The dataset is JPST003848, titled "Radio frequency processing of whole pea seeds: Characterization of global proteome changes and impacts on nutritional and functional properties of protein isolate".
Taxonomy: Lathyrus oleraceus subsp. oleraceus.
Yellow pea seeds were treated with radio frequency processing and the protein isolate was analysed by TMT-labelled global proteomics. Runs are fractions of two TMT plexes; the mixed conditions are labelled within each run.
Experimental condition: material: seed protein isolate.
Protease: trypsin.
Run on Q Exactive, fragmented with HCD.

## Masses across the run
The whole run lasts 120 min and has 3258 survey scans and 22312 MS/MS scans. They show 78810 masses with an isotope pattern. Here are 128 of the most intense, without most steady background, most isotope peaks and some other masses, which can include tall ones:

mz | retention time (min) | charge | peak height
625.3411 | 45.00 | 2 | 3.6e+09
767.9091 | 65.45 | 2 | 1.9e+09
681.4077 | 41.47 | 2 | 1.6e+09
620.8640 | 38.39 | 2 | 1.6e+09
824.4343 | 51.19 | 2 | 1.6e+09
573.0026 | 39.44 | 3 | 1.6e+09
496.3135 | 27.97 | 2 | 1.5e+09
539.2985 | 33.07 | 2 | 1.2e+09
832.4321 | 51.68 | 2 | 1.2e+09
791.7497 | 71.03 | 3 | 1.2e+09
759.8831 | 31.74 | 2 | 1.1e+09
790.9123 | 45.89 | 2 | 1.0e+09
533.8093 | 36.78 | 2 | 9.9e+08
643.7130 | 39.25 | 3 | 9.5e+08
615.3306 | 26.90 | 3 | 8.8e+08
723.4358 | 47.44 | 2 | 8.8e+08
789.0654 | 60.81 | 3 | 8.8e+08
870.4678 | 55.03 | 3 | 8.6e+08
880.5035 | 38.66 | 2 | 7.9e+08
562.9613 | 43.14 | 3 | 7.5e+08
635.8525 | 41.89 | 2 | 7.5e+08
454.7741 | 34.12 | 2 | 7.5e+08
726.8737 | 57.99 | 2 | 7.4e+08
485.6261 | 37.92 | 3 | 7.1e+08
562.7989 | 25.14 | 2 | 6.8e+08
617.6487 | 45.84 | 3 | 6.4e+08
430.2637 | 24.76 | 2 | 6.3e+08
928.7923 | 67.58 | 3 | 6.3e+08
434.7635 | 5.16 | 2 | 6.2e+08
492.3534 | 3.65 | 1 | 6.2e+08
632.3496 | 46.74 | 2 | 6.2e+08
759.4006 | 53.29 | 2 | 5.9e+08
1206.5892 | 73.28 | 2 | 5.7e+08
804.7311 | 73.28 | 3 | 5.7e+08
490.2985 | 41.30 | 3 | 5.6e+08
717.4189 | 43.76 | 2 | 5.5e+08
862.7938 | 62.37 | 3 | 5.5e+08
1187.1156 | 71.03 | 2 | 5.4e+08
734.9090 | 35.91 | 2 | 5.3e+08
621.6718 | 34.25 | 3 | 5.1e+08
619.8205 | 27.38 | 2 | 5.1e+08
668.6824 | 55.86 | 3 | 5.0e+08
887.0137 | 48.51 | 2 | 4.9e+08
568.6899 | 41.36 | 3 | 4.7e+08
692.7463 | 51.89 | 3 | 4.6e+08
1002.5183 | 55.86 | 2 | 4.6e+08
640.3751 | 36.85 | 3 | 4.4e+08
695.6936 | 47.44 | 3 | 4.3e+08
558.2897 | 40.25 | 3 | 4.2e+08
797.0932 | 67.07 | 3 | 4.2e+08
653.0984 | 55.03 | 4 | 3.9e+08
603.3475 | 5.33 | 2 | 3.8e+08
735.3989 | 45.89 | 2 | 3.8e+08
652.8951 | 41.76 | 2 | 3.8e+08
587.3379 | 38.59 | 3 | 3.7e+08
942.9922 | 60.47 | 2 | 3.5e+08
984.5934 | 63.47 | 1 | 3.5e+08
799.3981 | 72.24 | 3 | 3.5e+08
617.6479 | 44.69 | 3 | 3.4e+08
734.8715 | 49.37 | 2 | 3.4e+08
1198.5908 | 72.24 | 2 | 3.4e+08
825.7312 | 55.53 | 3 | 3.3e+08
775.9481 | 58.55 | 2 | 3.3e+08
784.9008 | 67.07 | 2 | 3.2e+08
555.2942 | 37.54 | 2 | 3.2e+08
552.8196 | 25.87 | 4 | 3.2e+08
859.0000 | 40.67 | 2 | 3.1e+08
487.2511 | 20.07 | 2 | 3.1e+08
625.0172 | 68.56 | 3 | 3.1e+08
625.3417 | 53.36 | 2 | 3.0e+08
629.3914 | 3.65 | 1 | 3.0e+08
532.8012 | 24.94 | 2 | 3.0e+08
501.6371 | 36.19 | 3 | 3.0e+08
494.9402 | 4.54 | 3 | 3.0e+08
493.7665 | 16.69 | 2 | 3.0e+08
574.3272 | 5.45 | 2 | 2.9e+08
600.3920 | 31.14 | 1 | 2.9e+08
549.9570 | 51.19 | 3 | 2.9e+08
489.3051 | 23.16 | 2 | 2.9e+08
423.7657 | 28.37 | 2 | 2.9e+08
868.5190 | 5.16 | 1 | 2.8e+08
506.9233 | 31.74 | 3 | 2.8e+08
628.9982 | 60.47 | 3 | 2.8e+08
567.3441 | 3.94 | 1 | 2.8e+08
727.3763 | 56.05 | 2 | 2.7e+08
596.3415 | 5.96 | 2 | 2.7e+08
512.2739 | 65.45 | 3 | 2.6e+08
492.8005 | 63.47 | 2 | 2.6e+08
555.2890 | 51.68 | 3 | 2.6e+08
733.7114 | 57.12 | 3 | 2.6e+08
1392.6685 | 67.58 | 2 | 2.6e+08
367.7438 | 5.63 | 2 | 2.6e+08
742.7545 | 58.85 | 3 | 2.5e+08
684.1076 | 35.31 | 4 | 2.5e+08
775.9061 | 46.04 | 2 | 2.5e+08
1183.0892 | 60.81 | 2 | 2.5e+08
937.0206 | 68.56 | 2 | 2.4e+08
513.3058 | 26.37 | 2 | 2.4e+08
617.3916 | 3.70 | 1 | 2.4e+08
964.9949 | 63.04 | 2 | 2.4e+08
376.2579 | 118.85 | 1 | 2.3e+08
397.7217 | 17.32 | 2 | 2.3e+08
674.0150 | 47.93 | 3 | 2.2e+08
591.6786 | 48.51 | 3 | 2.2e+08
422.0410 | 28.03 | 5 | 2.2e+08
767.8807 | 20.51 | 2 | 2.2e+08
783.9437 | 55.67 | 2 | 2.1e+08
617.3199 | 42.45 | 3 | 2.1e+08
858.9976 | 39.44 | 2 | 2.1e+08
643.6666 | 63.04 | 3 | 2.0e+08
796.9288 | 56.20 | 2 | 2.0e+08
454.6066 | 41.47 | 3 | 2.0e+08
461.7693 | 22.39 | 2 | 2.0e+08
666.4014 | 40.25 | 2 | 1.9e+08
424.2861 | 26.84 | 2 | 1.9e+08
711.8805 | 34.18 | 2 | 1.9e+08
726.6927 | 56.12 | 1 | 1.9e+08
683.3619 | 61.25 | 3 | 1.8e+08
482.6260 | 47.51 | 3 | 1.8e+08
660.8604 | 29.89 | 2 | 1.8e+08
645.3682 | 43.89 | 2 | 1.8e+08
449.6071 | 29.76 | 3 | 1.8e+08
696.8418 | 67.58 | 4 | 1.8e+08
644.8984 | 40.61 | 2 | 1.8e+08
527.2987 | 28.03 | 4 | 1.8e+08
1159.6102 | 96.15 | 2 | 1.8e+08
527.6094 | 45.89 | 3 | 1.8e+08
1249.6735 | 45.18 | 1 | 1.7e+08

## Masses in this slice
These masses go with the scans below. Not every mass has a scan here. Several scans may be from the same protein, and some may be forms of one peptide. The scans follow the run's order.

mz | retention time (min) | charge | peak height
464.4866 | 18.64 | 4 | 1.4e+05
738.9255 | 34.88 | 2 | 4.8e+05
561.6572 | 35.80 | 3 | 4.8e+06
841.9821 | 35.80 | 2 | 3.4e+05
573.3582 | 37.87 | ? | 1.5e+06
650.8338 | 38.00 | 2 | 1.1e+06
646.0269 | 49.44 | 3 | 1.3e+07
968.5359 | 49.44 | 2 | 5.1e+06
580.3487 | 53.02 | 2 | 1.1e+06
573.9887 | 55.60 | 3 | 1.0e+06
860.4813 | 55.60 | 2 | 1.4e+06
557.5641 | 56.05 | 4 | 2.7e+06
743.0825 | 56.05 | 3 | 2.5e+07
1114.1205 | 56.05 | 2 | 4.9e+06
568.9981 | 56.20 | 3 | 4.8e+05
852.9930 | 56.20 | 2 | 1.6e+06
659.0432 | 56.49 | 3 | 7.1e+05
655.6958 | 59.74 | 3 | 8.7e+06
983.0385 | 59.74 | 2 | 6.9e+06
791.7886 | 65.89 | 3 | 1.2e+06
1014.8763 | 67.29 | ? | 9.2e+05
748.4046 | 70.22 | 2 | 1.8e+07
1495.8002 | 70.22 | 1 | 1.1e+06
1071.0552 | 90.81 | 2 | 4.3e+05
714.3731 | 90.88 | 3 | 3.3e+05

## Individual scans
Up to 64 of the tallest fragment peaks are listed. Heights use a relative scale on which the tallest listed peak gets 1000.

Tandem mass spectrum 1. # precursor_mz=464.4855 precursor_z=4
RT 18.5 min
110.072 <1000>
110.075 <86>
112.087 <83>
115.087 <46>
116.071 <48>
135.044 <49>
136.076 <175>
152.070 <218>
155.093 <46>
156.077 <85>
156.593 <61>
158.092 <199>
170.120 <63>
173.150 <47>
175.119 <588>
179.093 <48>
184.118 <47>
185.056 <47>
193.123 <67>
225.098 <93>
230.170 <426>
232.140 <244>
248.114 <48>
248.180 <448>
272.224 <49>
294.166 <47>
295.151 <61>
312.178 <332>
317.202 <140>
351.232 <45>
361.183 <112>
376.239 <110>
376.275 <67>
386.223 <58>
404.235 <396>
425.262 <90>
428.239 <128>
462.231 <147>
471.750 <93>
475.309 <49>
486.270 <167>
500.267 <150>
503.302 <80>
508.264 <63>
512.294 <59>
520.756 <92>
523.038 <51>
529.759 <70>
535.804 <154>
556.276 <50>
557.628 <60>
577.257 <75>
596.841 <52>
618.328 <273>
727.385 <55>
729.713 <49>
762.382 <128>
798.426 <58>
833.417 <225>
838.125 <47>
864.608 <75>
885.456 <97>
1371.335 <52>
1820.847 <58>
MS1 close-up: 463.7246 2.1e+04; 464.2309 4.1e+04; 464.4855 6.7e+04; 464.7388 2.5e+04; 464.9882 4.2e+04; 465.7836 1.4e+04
Possible sequences: {"[TMT6plex]-SSVDSGAHSATNSLHR": "near certain, 99%"}
From: acylaminoacyl-peptidase (KIW84_063256, A0A9D5A9E3)
Annotated peaks:
175.119  y(1)
312.178  y(2)
156.593  y(2)++
425.262  y(3)
512.294  y(4)
727.385  y(6)
798.426  y(7)
885.456  y(8)
317.202  b(1)
404.235  b(2)
503.302  b(3)
618.328  b(4)
762.382  b(6)
833.417  b(7)
158.092  y(1)-NH3
294.166  y(2)-H2O
295.151  y(2)-NH3
386.223  b(2)-H2O
376.239  a(2)
475.309  a(3)
225.098  HS internal
110.072  immonium H
112.087  immonium R-NH3
230.170  tag ion

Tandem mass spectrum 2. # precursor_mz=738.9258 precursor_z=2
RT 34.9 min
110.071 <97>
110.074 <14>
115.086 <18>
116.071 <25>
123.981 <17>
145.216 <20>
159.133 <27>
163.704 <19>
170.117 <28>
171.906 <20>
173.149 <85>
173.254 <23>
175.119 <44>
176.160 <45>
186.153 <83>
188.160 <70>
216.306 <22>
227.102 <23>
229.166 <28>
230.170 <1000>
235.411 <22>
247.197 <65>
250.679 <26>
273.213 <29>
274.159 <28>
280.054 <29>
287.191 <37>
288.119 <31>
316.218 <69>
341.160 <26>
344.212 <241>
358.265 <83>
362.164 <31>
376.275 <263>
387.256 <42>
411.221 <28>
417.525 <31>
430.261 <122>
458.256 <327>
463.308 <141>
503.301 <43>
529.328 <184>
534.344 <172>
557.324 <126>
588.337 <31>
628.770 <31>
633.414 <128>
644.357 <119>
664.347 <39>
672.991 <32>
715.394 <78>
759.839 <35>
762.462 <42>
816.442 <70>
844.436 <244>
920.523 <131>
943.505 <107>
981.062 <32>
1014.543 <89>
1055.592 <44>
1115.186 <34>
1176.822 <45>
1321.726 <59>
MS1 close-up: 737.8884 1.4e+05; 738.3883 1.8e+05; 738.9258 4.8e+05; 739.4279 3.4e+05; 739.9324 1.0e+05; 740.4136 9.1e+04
Possible sequences: {"[TMT6plex]-NNVSAEVASK[TMT6plex]": "near certain, 99%"}
From: a variant or close relative of Triose-phosphate isomerase (KIW84_057850, A0A9D5ANH2)
Annotated peaks:
376.275  y(1)
463.308  y(2)
534.344  y(3)
633.414  y(4)
762.462  y(5)
920.523  y(7)
344.212  b(1)
458.256  b(2)
557.324  b(3)
644.357  b(4)
715.394  b(5)
844.436  b(6)
943.505  b(7)
1014.543  b(8)
358.265  y(1)-H2O
316.218  a(1)
430.261  a(2)
529.328  a(3)
816.442  a(6)
288.119  SAE internal
230.170  tag ion

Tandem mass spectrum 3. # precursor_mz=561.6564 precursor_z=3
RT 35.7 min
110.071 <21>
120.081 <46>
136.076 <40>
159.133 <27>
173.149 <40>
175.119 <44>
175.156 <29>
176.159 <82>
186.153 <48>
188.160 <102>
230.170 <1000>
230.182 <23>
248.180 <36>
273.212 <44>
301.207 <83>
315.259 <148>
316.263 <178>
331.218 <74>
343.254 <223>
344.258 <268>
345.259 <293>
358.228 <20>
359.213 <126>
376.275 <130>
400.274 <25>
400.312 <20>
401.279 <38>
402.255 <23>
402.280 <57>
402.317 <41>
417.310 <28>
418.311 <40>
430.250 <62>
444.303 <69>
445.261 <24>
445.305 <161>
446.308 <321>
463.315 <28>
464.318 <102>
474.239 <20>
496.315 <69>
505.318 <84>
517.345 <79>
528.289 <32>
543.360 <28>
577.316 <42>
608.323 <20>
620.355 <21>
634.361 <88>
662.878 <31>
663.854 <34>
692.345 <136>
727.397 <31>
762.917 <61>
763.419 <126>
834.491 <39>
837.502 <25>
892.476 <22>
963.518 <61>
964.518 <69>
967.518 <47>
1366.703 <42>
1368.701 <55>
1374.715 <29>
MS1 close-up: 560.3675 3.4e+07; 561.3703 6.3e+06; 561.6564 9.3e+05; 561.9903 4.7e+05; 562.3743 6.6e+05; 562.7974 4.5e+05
Possible sequences: {"[TMT6plex]-EAFDK[TMT6plex]EEK[TMT6plex]": "near certain, 98%"}
From: Hyaluronan/mRNA-binding protein domain-containing protein (KIW84_033284, A0A9D4XWH1)
Annotated peaks:
376.275  y(1)
505.318  y(2)
634.361  y(3)
496.315  y(4)++
662.878  y(7)++
359.213  b(1)
430.250  b(2)
577.316  b(3)
692.345  b(4)
331.218  a(1)
402.255  a(2)
120.081  immonium F
230.170  tag ion

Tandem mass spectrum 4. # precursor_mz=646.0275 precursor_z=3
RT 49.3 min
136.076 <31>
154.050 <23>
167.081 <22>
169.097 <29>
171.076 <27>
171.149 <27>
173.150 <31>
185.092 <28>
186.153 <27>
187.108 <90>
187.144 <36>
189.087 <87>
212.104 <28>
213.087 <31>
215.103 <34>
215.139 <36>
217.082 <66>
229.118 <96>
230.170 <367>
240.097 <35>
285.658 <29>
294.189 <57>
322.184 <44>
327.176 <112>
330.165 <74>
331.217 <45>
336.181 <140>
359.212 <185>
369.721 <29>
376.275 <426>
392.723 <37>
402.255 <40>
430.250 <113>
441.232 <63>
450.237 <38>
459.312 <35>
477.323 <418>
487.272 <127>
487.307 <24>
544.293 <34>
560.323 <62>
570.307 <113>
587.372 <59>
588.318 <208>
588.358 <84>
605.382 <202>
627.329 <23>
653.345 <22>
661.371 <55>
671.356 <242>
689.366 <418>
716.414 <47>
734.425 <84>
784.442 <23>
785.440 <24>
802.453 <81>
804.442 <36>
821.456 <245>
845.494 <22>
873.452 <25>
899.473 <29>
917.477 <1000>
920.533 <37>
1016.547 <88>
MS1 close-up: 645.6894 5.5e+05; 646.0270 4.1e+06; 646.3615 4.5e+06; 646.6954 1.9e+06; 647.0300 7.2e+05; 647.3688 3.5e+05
Possible sequences: {"[TMT6plex]-EAGTTLDVVSEQTK[TMT6plex]": "near certain, 99%"}
From: Triose-phosphate isomerase (KIW84_057850, A0A9D5ANH2)
Annotated peaks:
376.275  y(1)
477.323  y(2)
605.382  y(3)
734.425  y(4)
821.456  y(5)
920.533  y(6)
359.212  b(1)
430.250  b(2)
487.272  b(3)
588.318  b(4)
689.366  b(5)
802.453  b(6)
917.477  b(7)
1016.547  b(8)
459.312  y(2)-H2O
587.372  y(3)-H2O
588.358  y(3)-NH3
294.189  y(3)-H2O++
716.414  y(4)-H2O
570.307  b(4)-H2O
671.356  b(5)-H2O
784.442  b(6)-H2O
899.473  b(7)-H2O
331.217  a(1)
402.255  a(2)
560.323  a(4)
661.371  a(5)
169.097  VS-H2O internal
187.108  VS internal
187.144  TL-CO internal
189.087  SE-CO internal
215.103  DV internal
215.139  TL internal
217.082  SE internal
229.118  LD internal
330.165  TLD internal
230.170  tag ion

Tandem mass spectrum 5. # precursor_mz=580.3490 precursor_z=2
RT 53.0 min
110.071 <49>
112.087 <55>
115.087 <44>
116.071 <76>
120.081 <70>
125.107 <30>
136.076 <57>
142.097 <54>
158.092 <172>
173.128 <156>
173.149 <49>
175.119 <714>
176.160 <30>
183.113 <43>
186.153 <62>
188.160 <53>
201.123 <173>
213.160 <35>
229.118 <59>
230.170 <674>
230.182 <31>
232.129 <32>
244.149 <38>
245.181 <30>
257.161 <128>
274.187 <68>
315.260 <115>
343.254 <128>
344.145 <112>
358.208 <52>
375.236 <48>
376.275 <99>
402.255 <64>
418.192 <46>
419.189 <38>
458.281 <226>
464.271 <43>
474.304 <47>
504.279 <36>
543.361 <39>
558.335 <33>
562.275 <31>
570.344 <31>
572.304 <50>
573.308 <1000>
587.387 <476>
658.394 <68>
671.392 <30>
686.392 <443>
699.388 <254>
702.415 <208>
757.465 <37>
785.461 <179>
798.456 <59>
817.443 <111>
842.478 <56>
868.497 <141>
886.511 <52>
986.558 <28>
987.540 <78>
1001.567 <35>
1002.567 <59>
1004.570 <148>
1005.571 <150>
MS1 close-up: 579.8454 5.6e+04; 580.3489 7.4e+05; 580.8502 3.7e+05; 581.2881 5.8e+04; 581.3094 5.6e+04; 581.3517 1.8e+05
Possible sequences: {"[TMT6plex]-IDDIVTVR": "near certain, 99%"}
From: T-complex protein 1 subunit delta (KIW84_070236, A0A9D4VFP7)
Annotated peaks:
175.119  y(1)
274.187  y(2)
375.236  y(3)
474.304  y(4)
587.387  y(5)
702.415  y(6)
817.443  y(7)
343.254  b(1)
458.281  b(2)
573.308  b(3)
686.392  b(4)
785.461  b(5)
886.511  b(6)
158.092  y(1)-NH3
257.161  y(2)-NH3
358.208  y(3)-NH3
868.497  b(6)-H2O
315.260  a(1)
658.394  a(4)
757.465  a(5)
173.128  VT-CO internal
183.113  VT-H2O internal
201.123  VT internal
213.160  IV internal
229.118  DI internal
344.145  DDI internal
112.087  immonium R-NH3
230.170  tag ion

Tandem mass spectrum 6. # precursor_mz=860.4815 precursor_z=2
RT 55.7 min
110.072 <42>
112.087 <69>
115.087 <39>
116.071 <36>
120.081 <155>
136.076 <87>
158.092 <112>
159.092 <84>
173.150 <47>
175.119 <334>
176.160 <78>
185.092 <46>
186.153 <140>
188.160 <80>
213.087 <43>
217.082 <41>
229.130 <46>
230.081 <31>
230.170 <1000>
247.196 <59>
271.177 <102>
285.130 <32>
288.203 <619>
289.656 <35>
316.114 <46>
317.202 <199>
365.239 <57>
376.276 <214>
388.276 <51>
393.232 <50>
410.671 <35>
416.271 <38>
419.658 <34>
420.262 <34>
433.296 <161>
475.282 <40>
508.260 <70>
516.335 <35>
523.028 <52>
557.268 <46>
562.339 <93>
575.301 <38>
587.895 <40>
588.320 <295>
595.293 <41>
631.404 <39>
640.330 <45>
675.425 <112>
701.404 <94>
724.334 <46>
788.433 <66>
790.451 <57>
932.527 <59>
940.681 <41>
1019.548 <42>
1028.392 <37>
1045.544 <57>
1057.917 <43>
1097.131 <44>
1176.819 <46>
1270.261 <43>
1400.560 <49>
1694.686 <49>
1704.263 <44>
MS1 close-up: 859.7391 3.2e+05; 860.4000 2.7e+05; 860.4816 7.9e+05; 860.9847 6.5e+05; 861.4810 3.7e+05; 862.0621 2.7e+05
Possible sequences: {"[TMT6plex]-SVGDLSAADLEGK[TMT6plex]": "near certain, 99%"}
From: Phosphoglycerate kinase (KIW84_010283, A0A9D5B9J8)
Annotated peaks:
376.276  y(1)
433.296  y(2)
562.339  y(3)
675.425  y(4)
790.451  y(5)
932.527  y(7)
1019.548  y(8)
317.202  b(1)
416.271  b(2)
588.320  b(4)
701.404  b(5)
788.433  b(6)
1045.544  b(9)
388.276  a(2)
230.170  tag ion

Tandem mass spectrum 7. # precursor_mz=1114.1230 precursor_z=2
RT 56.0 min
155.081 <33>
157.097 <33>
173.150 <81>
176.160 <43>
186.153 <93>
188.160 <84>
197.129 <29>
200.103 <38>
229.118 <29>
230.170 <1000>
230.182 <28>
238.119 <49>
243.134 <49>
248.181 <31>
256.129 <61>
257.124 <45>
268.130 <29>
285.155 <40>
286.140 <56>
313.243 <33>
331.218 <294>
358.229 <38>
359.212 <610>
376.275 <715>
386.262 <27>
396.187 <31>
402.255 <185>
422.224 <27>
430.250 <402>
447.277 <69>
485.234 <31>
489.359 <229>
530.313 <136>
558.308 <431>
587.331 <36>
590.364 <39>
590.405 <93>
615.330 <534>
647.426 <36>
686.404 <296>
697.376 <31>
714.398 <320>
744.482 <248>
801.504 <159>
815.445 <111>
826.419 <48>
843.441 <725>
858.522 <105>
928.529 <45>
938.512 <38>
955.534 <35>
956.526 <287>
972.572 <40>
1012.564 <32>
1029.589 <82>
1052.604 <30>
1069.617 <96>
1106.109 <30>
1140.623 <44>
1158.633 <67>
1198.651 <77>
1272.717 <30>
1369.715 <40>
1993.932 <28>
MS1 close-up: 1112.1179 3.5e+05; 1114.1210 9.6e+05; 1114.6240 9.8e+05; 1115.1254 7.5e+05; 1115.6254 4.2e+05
Possible sequences: {"[TMT6plex]-EAQGVEIIEGNGGPGTIK[TMT6plex]": "near certain, 99%"}
From: ABA-responsive protein ABR17 (Q06931)
Annotated peaks:
376.275  y(1)
489.359  y(2)
590.405  y(3)
647.426  y(4)
744.482  y(5)
801.504  y(6)
858.522  y(7)
972.572  y(8)
1029.589  y(9)
1158.633  y(10)
359.212  b(1)
430.250  b(2)
558.308  b(3)
615.330  b(4)
714.398  b(5)
843.441  b(6)
956.526  b(7)
1069.617  b(8)
1198.651  b(9)
1369.715  b(11)
955.534  y(8)-NH3
1012.564  y(9)-NH3
1140.623  y(10)-H2O
697.376  b(5)-NH3
826.419  b(6)-NH3
938.512  b(7)-H2O
331.218  a(1)
402.255  a(2)
530.313  a(3)
587.331  a(4)
686.404  a(5)
815.445  a(6)
928.529  a(7)
155.081  GP internal
157.097  GV internal
200.103  AQ internal
229.118  VE internal
238.119  PGT-H2O internal
243.134  EI internal
256.129  PGT internal
257.124  AQG internal
268.130  GVE-H2O internal
285.155  QGV internal
286.140  GVE internal
230.170  tag ion

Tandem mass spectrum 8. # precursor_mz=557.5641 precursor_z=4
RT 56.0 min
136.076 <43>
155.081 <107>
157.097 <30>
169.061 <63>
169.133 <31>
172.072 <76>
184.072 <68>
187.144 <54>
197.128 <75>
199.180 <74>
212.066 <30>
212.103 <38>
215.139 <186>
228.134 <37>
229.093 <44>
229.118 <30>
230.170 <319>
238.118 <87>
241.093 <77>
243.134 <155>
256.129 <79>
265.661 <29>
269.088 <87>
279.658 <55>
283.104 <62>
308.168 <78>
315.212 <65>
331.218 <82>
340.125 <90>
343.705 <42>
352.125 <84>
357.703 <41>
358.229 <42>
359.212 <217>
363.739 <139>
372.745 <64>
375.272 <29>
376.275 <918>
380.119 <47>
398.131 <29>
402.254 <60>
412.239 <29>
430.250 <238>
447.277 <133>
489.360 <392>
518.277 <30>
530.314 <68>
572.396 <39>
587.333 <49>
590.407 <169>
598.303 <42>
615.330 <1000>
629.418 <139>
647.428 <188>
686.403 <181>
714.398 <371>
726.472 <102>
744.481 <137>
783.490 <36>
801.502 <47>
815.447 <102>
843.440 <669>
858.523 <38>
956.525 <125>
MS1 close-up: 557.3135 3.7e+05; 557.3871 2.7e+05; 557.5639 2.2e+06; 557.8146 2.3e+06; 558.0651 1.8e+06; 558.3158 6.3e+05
Same neutral mass as scan 7, in a different charge state and at about the same time. Shared peaks include scan 7's b(7), y(1), y(2), y(3), y(4), y(5), y(6) and y(7).
Possible sequences: {"[TMT6plex]-EAQGVEIIEGNGGPGTIK[TMT6plex]": "near certain, 99%"}
From: ABA-responsive protein ABR17 (Q06931)
Annotated peaks:
376.275  y(1)
489.360  y(2)
590.407  y(3)
647.428  y(4)
744.481  y(5)
372.745  y(5)++
801.502  y(6)
858.523  y(7)
359.212  b(1)
430.250  b(2)
615.330  b(4)
714.398  b(5)
843.440  b(6)
956.525  b(7)
572.396  y(3)-H2O
629.418  y(4)-H2O
315.212  y(4)-H2O++
726.472  y(5)-H2O
363.739  y(5)-H2O++
783.490  y(6)-H2O
412.239  b(2)-H2O
598.303  b(4)-NH3
331.218  a(1)
402.254  a(2)
530.314  a(3)
587.333  a(4)
686.403  a(5)
815.447  a(6)
155.081  GP internal
157.097  GV internal
172.072  GN internal
187.144  TI-CO internal
197.128  TI-H2O internal
212.103  GGP internal
215.139  TI internal
229.093  GNG internal
229.118  VE internal
238.118  PGT-H2O internal
243.134  EI internal
256.129  PGT internal
230.170  tag ion

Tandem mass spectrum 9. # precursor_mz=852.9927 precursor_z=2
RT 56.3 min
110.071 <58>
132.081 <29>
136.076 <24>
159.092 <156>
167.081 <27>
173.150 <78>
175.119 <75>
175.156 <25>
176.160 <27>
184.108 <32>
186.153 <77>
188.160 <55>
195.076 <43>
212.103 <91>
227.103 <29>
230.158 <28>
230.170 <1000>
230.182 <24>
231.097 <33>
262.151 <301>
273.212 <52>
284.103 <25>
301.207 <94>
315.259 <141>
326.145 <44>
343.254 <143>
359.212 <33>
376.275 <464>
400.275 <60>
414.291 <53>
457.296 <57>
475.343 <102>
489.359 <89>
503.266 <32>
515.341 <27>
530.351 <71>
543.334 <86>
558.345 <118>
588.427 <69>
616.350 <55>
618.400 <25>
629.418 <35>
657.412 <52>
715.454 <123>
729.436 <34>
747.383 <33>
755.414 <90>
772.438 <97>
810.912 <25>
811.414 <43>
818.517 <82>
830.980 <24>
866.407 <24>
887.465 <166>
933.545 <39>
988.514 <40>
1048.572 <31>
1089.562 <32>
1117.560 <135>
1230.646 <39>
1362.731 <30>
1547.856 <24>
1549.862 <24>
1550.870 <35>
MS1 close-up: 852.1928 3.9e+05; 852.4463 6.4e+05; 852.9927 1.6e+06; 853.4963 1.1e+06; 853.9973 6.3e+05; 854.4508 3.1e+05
Possible sequences: {"[TMT6plex]-LGGTVDDTELVK[TMT6plex]": "near certain, 99%"}
From: T-complex protein 1 subunit delta (KIW84_070236, A0A9D4VFP7)
Annotated peaks:
376.275  y(1)
475.343  y(2)
588.427  y(3)
818.517  y(5)
933.545  y(6)
1048.572  y(7)
1362.731  y(11)
343.254  b(1)
400.275  b(2)
457.296  b(3)
558.345  b(4)
657.412  b(5)
772.438  b(6)
887.465  b(7)
988.514  b(8)
1117.560  b(9)
1230.646  b(10)
315.259  a(1)
530.351  a(4)
629.418  a(5)
1089.562  a(9)
230.170  tag ion

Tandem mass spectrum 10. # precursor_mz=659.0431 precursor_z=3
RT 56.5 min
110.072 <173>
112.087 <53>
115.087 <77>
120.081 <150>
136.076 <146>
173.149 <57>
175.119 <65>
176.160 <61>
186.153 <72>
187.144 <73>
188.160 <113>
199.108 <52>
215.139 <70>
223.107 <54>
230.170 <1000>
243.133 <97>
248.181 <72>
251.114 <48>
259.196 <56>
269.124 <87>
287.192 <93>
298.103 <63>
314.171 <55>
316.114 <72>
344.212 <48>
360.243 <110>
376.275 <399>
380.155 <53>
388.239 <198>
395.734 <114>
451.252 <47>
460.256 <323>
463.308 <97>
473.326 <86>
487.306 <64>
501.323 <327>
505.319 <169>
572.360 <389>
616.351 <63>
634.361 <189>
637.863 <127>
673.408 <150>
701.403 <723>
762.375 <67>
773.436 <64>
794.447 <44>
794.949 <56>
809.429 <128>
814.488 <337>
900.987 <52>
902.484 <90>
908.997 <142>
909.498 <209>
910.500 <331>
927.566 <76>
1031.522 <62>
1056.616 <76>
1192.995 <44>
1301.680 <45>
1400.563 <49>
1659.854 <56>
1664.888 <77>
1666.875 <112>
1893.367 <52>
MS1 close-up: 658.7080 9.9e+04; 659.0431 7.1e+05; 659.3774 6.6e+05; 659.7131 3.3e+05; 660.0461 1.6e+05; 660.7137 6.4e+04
Possible sequences: {"[TMT6plex]-GTLAELLEEREEK[TMT6plex]": "near certain, 99%"}
From: Tubulin-specific chaperone A (KIW84_020286, A0A9D4Y4N1)
Annotated peaks:
376.275  y(1)
505.319  y(2)
634.361  y(3)
395.734  y(4)++
460.256  y(5)++
637.863  y(8)++
794.447  y(11)++
287.192  b(1)
388.239  b(2)
501.323  b(3)
572.360  b(4)
701.403  b(5)
814.488  b(6)
927.566  b(7)
1056.616  b(8)
487.306  y(2)-H2O
616.351  y(3)-H2O
773.436  y(4)-NH3
902.484  y(5)-NH3
451.252  y(5)-H2O++
1031.522  y(6)-NH3
259.196  a(1)
360.243  a(2)
473.326  a(3)
673.408  a(5)
187.144  TL-CO internal
215.139  TL internal
243.133  EL internal
314.171  LAE internal
112.087  immonium R-NH3
230.170  tag ion
794.949  y(11)++ iso1

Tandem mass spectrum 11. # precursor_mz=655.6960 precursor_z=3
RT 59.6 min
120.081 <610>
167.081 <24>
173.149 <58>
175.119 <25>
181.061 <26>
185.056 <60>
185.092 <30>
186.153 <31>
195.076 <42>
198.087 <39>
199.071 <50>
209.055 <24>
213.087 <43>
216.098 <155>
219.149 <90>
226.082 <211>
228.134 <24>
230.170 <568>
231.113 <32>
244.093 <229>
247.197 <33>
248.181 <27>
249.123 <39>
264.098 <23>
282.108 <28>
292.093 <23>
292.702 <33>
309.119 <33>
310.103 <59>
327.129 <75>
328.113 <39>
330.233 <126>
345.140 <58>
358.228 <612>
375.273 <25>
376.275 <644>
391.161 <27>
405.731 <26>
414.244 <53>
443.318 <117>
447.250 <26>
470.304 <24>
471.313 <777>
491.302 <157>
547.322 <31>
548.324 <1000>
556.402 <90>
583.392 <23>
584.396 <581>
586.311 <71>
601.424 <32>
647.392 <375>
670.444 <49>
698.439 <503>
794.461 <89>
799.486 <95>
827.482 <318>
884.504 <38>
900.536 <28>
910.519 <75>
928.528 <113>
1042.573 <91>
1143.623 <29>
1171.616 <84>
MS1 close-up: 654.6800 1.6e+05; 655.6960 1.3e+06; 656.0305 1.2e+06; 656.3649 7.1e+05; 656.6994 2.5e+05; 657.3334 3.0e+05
Possible sequences: {"[TMT6plex]-QLLNETNEFVGDK[TMT6plex]": "near certain, 99%"}
From: Triose-phosphate isomerase (KIW84_057850, A0A9D5ANH2)
Annotated peaks:
376.275  y(1)
491.302  y(2)
548.324  y(3)
647.392  y(4)
794.461  y(5)
358.228  b(1)
471.313  b(2)
584.396  b(3)
698.439  b(4)
827.482  b(5)
928.528  b(6)
1042.573  b(7)
1171.616  b(8)
910.519  b(6)-H2O
330.233  a(1)
443.318  a(2)
556.402  a(3)
670.444  a(4)
799.486  a(5)
900.536  a(6)
1143.623  a(8)
198.087  TN-H2O internal
216.098  TN internal
226.082  NE-H2O internal
228.134  LN internal
244.093  NE internal
327.129  NET-H2O internal
345.140  NET internal
391.161  NEF internal
120.081  immonium F
230.170  tag ion

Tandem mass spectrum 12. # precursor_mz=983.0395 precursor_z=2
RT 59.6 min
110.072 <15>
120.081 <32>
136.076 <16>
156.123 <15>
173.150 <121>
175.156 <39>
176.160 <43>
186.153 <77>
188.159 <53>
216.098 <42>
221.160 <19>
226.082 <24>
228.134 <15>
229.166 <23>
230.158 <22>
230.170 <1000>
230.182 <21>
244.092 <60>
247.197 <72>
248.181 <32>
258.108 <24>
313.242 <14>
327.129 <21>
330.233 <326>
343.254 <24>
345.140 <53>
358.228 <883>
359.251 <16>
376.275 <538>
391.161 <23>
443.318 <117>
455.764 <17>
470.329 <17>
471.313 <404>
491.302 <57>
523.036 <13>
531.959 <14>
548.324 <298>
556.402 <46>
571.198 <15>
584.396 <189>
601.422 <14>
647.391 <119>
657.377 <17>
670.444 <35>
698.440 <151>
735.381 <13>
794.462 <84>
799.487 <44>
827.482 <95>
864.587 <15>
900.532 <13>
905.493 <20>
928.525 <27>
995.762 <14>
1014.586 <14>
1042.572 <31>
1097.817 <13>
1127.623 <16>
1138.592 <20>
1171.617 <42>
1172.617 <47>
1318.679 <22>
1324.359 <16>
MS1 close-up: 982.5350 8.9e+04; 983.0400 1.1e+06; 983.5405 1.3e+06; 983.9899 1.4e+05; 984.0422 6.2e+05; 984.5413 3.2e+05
The same neutral mass as scan 11, at another charge and at about the same time. The peaks in common include that scan's b(6), b(7), b(8), y(1), y(2), y(3), y(4) and y(5).
Possible sequences: {"[TMT6plex]-QLLNETNEFVGDK[TMT6plex]": "near certain, 99%"}
From: Triose-phosphate isomerase (KIW84_057850, A0A9D5ANH2)
Annotated peaks:
376.275  y(1)
491.302  y(2)
548.324  y(3)
647.391  y(4)
794.462  y(5)
1138.592  y(8)
358.228  b(1)
471.313  b(2)
584.396  b(3)
698.440  b(4)
827.482  b(5)
928.525  b(6)
1042.572  b(7)
1171.617  b(8)
1318.679  b(9)
359.251  y(1)-NH3
905.493  y(6)-H2O
330.233  a(1)
443.318  a(2)
556.402  a(3)
670.444  a(4)
799.487  a(5)
900.532  a(6)
216.098  TN internal
226.082  NE-H2O internal
228.134  LN internal
244.092  NE internal
327.129  NET-H2O internal
345.140  NET internal
391.161  NEF internal
120.081  immonium F
230.170  tag ion
1172.617  b(8) iso1

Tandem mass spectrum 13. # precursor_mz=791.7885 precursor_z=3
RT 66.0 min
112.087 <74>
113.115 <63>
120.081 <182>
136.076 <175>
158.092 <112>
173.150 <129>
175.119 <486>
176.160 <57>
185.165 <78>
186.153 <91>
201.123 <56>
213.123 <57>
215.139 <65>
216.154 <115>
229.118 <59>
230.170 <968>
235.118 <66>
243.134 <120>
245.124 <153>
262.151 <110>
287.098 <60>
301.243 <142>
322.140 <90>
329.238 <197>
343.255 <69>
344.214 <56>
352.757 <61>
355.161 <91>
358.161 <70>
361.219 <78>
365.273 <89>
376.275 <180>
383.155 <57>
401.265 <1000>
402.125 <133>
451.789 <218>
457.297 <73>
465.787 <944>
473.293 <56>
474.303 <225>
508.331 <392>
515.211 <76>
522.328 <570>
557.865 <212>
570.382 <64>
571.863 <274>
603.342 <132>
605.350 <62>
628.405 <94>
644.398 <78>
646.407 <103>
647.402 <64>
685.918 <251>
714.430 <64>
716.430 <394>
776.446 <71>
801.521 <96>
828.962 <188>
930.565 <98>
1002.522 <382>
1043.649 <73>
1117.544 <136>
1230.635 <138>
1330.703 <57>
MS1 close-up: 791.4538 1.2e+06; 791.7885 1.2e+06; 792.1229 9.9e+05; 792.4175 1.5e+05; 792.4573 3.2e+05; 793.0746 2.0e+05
Possible sequences: {"[TMT6plex]-VK[TMT6plex]DELVLDGNDIELVSR picked at isotope +1": "near certain, 99%"}
From: 60S ribosomal protein L9 (KIW84_021939, A0A9D4Y9Y6)
Annotated peaks:
175.119  y(1)
262.151  y(2)
361.219  y(3)
474.303  y(4)
603.342  y(5)
716.430  y(6)
1002.522  y(9)
1117.544  y(10)
1230.635  y(11)
329.238  b(1)
801.521  b(3)
401.265  b(3)++
930.565  b(4)
465.787  b(4)++
1043.649  b(5)
522.328  b(5)++
571.863  b(6)++
628.405  b(7)++
685.918  b(8)++
714.430  b(9)++
828.962  b(11)++
158.092  y(1)-NH3
245.124  y(2)-NH3
301.243  a(1)
201.123  LD-CO internal
215.139  EL-CO internal
229.118  LD internal
243.134  EL internal
287.098  DGN internal
358.161  DEL internal
402.125  DGND internal
473.293  K[TMT6plex]D internal
112.087  immonium R-NH3
230.170  tag ion

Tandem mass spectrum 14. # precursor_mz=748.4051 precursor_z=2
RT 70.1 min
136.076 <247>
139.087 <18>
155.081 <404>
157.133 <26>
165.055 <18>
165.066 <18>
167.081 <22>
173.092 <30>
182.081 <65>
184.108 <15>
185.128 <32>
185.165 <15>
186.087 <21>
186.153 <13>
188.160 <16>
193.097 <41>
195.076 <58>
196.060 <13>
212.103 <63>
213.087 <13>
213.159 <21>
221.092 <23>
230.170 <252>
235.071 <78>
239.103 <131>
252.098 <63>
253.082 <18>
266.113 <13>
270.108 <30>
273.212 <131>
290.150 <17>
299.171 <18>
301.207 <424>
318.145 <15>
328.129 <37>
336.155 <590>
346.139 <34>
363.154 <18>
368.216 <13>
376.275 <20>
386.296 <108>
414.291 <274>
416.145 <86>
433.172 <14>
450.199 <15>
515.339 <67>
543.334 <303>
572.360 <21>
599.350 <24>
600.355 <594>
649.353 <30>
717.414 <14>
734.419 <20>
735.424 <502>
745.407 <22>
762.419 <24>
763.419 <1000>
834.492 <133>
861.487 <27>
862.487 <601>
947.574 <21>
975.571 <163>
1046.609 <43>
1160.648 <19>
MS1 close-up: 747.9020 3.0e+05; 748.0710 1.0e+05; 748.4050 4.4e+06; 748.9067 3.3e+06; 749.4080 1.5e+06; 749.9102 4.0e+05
Possible sequences: {"[TMT6plex]-AIEGYVLANPGY": "near certain, 99%"}
From: ABA-responsive protein ABR17 (Q06931)
Annotated peaks:
182.081  y(1)
239.103  y(2)
336.155  y(3)
450.199  y(4)
301.207  b(1)
414.291  b(2)
543.334  b(3)
600.355  b(4)
763.419  b(5)
862.487  b(6)
975.571  b(7)
1046.609  b(8)
1160.648  b(9)
221.092  y(2)-H2O
318.145  y(3)-H2O
433.172  y(4)-NH3
745.407  b(5)-H2O
273.212  a(1)
386.296  a(2)
515.339  a(3)
572.360  a(4)
735.424  a(5)
834.492  a(6)
947.574  a(7)
155.081  PG internal
157.133  LA-CO internal
184.108  NP-CO internal
185.128  LA internal
185.165  VL-CO internal
186.087  AN internal
212.103  NP internal
213.159  VL internal
299.171  LAN internal
136.076  immonium Y
230.170  tag ion

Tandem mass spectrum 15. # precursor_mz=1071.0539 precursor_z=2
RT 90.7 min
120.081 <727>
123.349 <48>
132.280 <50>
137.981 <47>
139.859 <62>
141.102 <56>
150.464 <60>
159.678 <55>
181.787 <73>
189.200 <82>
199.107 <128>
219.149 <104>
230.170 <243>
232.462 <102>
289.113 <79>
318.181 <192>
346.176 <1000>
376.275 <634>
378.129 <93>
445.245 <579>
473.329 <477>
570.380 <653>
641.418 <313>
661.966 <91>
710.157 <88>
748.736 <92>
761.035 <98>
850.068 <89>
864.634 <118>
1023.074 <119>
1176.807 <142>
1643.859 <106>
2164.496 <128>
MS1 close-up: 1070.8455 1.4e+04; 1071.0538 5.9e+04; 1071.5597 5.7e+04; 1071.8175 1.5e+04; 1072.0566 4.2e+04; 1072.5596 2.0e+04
Possible sequences: {"[Acetyl]-GVFVFDDEYVSTVAPPK[TMT6plex]": "very likely, 90%"}
From: ABA-responsive protein ABR17 (Q06931)
Annotated peaks:
376.275  y(1)
473.329  y(2)
570.380  y(3)
641.418  y(4)
199.107  b(2)
346.176  b(3)
445.245  b(4)
318.181  a(3)
378.129  FDD internal
120.081  immonium F
230.170  tag ion

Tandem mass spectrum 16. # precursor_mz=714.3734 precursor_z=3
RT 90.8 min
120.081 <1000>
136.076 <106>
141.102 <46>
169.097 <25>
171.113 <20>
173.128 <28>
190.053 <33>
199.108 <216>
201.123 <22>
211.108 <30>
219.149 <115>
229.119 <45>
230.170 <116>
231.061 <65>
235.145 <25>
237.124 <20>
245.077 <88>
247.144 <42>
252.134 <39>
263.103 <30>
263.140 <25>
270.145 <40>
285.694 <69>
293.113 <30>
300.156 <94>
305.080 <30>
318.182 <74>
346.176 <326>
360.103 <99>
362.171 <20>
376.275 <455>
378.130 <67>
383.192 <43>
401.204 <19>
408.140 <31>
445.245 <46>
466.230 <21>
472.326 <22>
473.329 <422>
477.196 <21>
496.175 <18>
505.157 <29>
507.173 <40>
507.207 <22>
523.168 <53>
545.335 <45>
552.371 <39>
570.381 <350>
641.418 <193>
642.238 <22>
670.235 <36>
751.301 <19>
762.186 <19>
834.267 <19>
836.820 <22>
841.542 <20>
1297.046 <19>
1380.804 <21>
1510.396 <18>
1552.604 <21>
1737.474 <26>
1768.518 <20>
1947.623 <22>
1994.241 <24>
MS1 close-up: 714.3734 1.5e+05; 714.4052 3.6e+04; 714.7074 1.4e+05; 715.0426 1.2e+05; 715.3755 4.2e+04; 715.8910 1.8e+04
The same neutral mass as scan 15, at another charge and at about the same time. The peaks in common include that scan's b(2), b(3), b(4), y(1), y(2), y(3) and y(4).
Possible sequences: {"[Acetyl]-GVFVFDDEYVSTVAPPK[TMT6plex]": "near certain, 99%"}
From: ABA-responsive protein ABR17 (Q06931)
Annotated peaks:
376.275  y(1)
473.329  y(2)
570.381  y(3)
285.694  y(3)++
641.418  y(4)
841.542  y(6)
199.108  b(2)
346.176  b(3)
445.245  b(4)
552.371  y(3)-H2O
171.113  a(2)
318.182  a(3)
141.102  AP-CO internal
169.097  AP internal
173.128  TV-CO internal
201.123  TV internal
219.149  VF-CO internal
231.061  DD internal
235.145  YV-CO internal
245.077  DE internal
247.144  VF internal
263.103  FD internal
263.140  YV internal
293.113  EY internal
360.103  DDE internal
362.171  VFD internal
378.130  FDD internal
408.140  DEY internal
477.196  VFDD internal
507.173  FDDE internal
507.207  DEYV internal
523.168  DDEY internal
120.081  immonium F
136.076  immonium Y
230.170  tag ion

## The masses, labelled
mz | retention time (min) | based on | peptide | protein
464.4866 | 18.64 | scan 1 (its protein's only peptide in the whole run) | [TMT6plex]-SSVDSGAHSATNSLHR | acylaminoacyl-peptidase (A0A9D5A9E3) (rests on one peptide)
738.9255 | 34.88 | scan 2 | [TMT6plex]-NNVSAEVASK[TMT6plex] | a variant or close relative of Triose-phosphate isomerase (A0A9D5ANH2)
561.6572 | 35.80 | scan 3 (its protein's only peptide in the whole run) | [TMT6plex]-EAFDK[TMT6plex]EEK[TMT6plex] | Hyaluronan/mRNA-binding protein domain-containing protein (A0A9D4XWH1) (rests on one peptide)
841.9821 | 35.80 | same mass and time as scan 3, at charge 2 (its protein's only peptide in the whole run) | [TMT6plex]-EAFDK[TMT6plex]EEK[TMT6plex] | Hyaluronan/mRNA-binding protein domain-containing protein (A0A9D4XWH1) (rests on one peptide)
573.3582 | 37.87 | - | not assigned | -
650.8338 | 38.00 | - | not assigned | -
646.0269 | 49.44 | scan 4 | [TMT6plex]-EAGTTLDVVSEQTK[TMT6plex] | Triose-phosphate isomerase (A0A9D5ANH2)
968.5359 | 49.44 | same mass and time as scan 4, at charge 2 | [TMT6plex]-EAGTTLDVVSEQTK[TMT6plex] | Triose-phosphate isomerase (A0A9D5ANH2)
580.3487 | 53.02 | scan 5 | [TMT6plex]-IDDIVTVR | T-complex protein 1 subunit delta (A0A9D4VFP7)
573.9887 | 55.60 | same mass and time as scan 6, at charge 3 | [TMT6plex]-SVGDLSAADLEGK[TMT6plex] | Phosphoglycerate kinase (A0A9D5B9J8)
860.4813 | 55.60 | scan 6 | [TMT6plex]-SVGDLSAADLEGK[TMT6plex] | Phosphoglycerate kinase (A0A9D5B9J8)
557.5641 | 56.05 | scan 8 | [TMT6plex]-EAQGVEIIEGNGGPGTIK[TMT6plex] | ABA-responsive protein ABR17 (Q06931)
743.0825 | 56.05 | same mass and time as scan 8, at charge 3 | [TMT6plex]-EAQGVEIIEGNGGPGTIK[TMT6plex] | ABA-responsive protein ABR17 (Q06931)
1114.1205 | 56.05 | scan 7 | [TMT6plex]-EAQGVEIIEGNGGPGTIK[TMT6plex] | ABA-responsive protein ABR17 (Q06931)
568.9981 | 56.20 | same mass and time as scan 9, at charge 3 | [TMT6plex]-LGGTVDDTELVK[TMT6plex] | T-complex protein 1 subunit delta (A0A9D4VFP7)
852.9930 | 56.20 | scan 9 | [TMT6plex]-LGGTVDDTELVK[TMT6plex] | T-complex protein 1 subunit delta (A0A9D4VFP7)
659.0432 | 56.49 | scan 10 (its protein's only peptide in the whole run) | [TMT6plex]-GTLAELLEEREEK[TMT6plex] | Tubulin-specific chaperone A (A0A9D4Y4N1) (rests on one peptide)
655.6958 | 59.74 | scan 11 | [TMT6plex]-QLLNETNEFVGDK[TMT6plex] | Triose-phosphate isomerase (A0A9D5ANH2)
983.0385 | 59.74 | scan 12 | [TMT6plex]-QLLNETNEFVGDK[TMT6plex] | Triose-phosphate isomerase (A0A9D5ANH2)
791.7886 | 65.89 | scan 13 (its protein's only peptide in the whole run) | [TMT6plex]-VK[TMT6plex]DELVLDGNDIELVSR picked at isotope +1 | 60S ribosomal protein L9 (A0A9D4Y9Y6) (rests on one peptide)
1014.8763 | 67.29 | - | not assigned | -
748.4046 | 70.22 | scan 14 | [TMT6plex]-AIEGYVLANPGY | ABA-responsive protein ABR17 (Q06931)
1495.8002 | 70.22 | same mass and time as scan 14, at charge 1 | [TMT6plex]-AIEGYVLANPGY | ABA-responsive protein ABR17 (Q06931)
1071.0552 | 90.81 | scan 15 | [Acetyl]-GVFVFDDEYVSTVAPPK[TMT6plex] | ABA-responsive protein ABR17 (Q06931)
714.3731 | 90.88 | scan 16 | [Acetyl]-GVFVFDDEYVSTVAPPK[TMT6plex] | ABA-responsive protein ABR17 (Q06931)

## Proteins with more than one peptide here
- Scans 2, 4, 11 and 12: 3 peptides of Triose-phosphate isomerase (KIW84_057850, A0A9D5ANH2) or of its close relatives.
- Scans 5 and 9: 2 peptides of T-complex protein 1 subunit delta (KIW84_070236, A0A9D4VFP7). These scans cover residues 204-215 and 523-530 of its 530 residues.
- Scans 7, 8, 14, 15 and 16: 3 peptides of ABA-responsive protein ABR17 (Q06931). These scans cover residues 2-18, 37-54 and 146-157 of its 157 residues.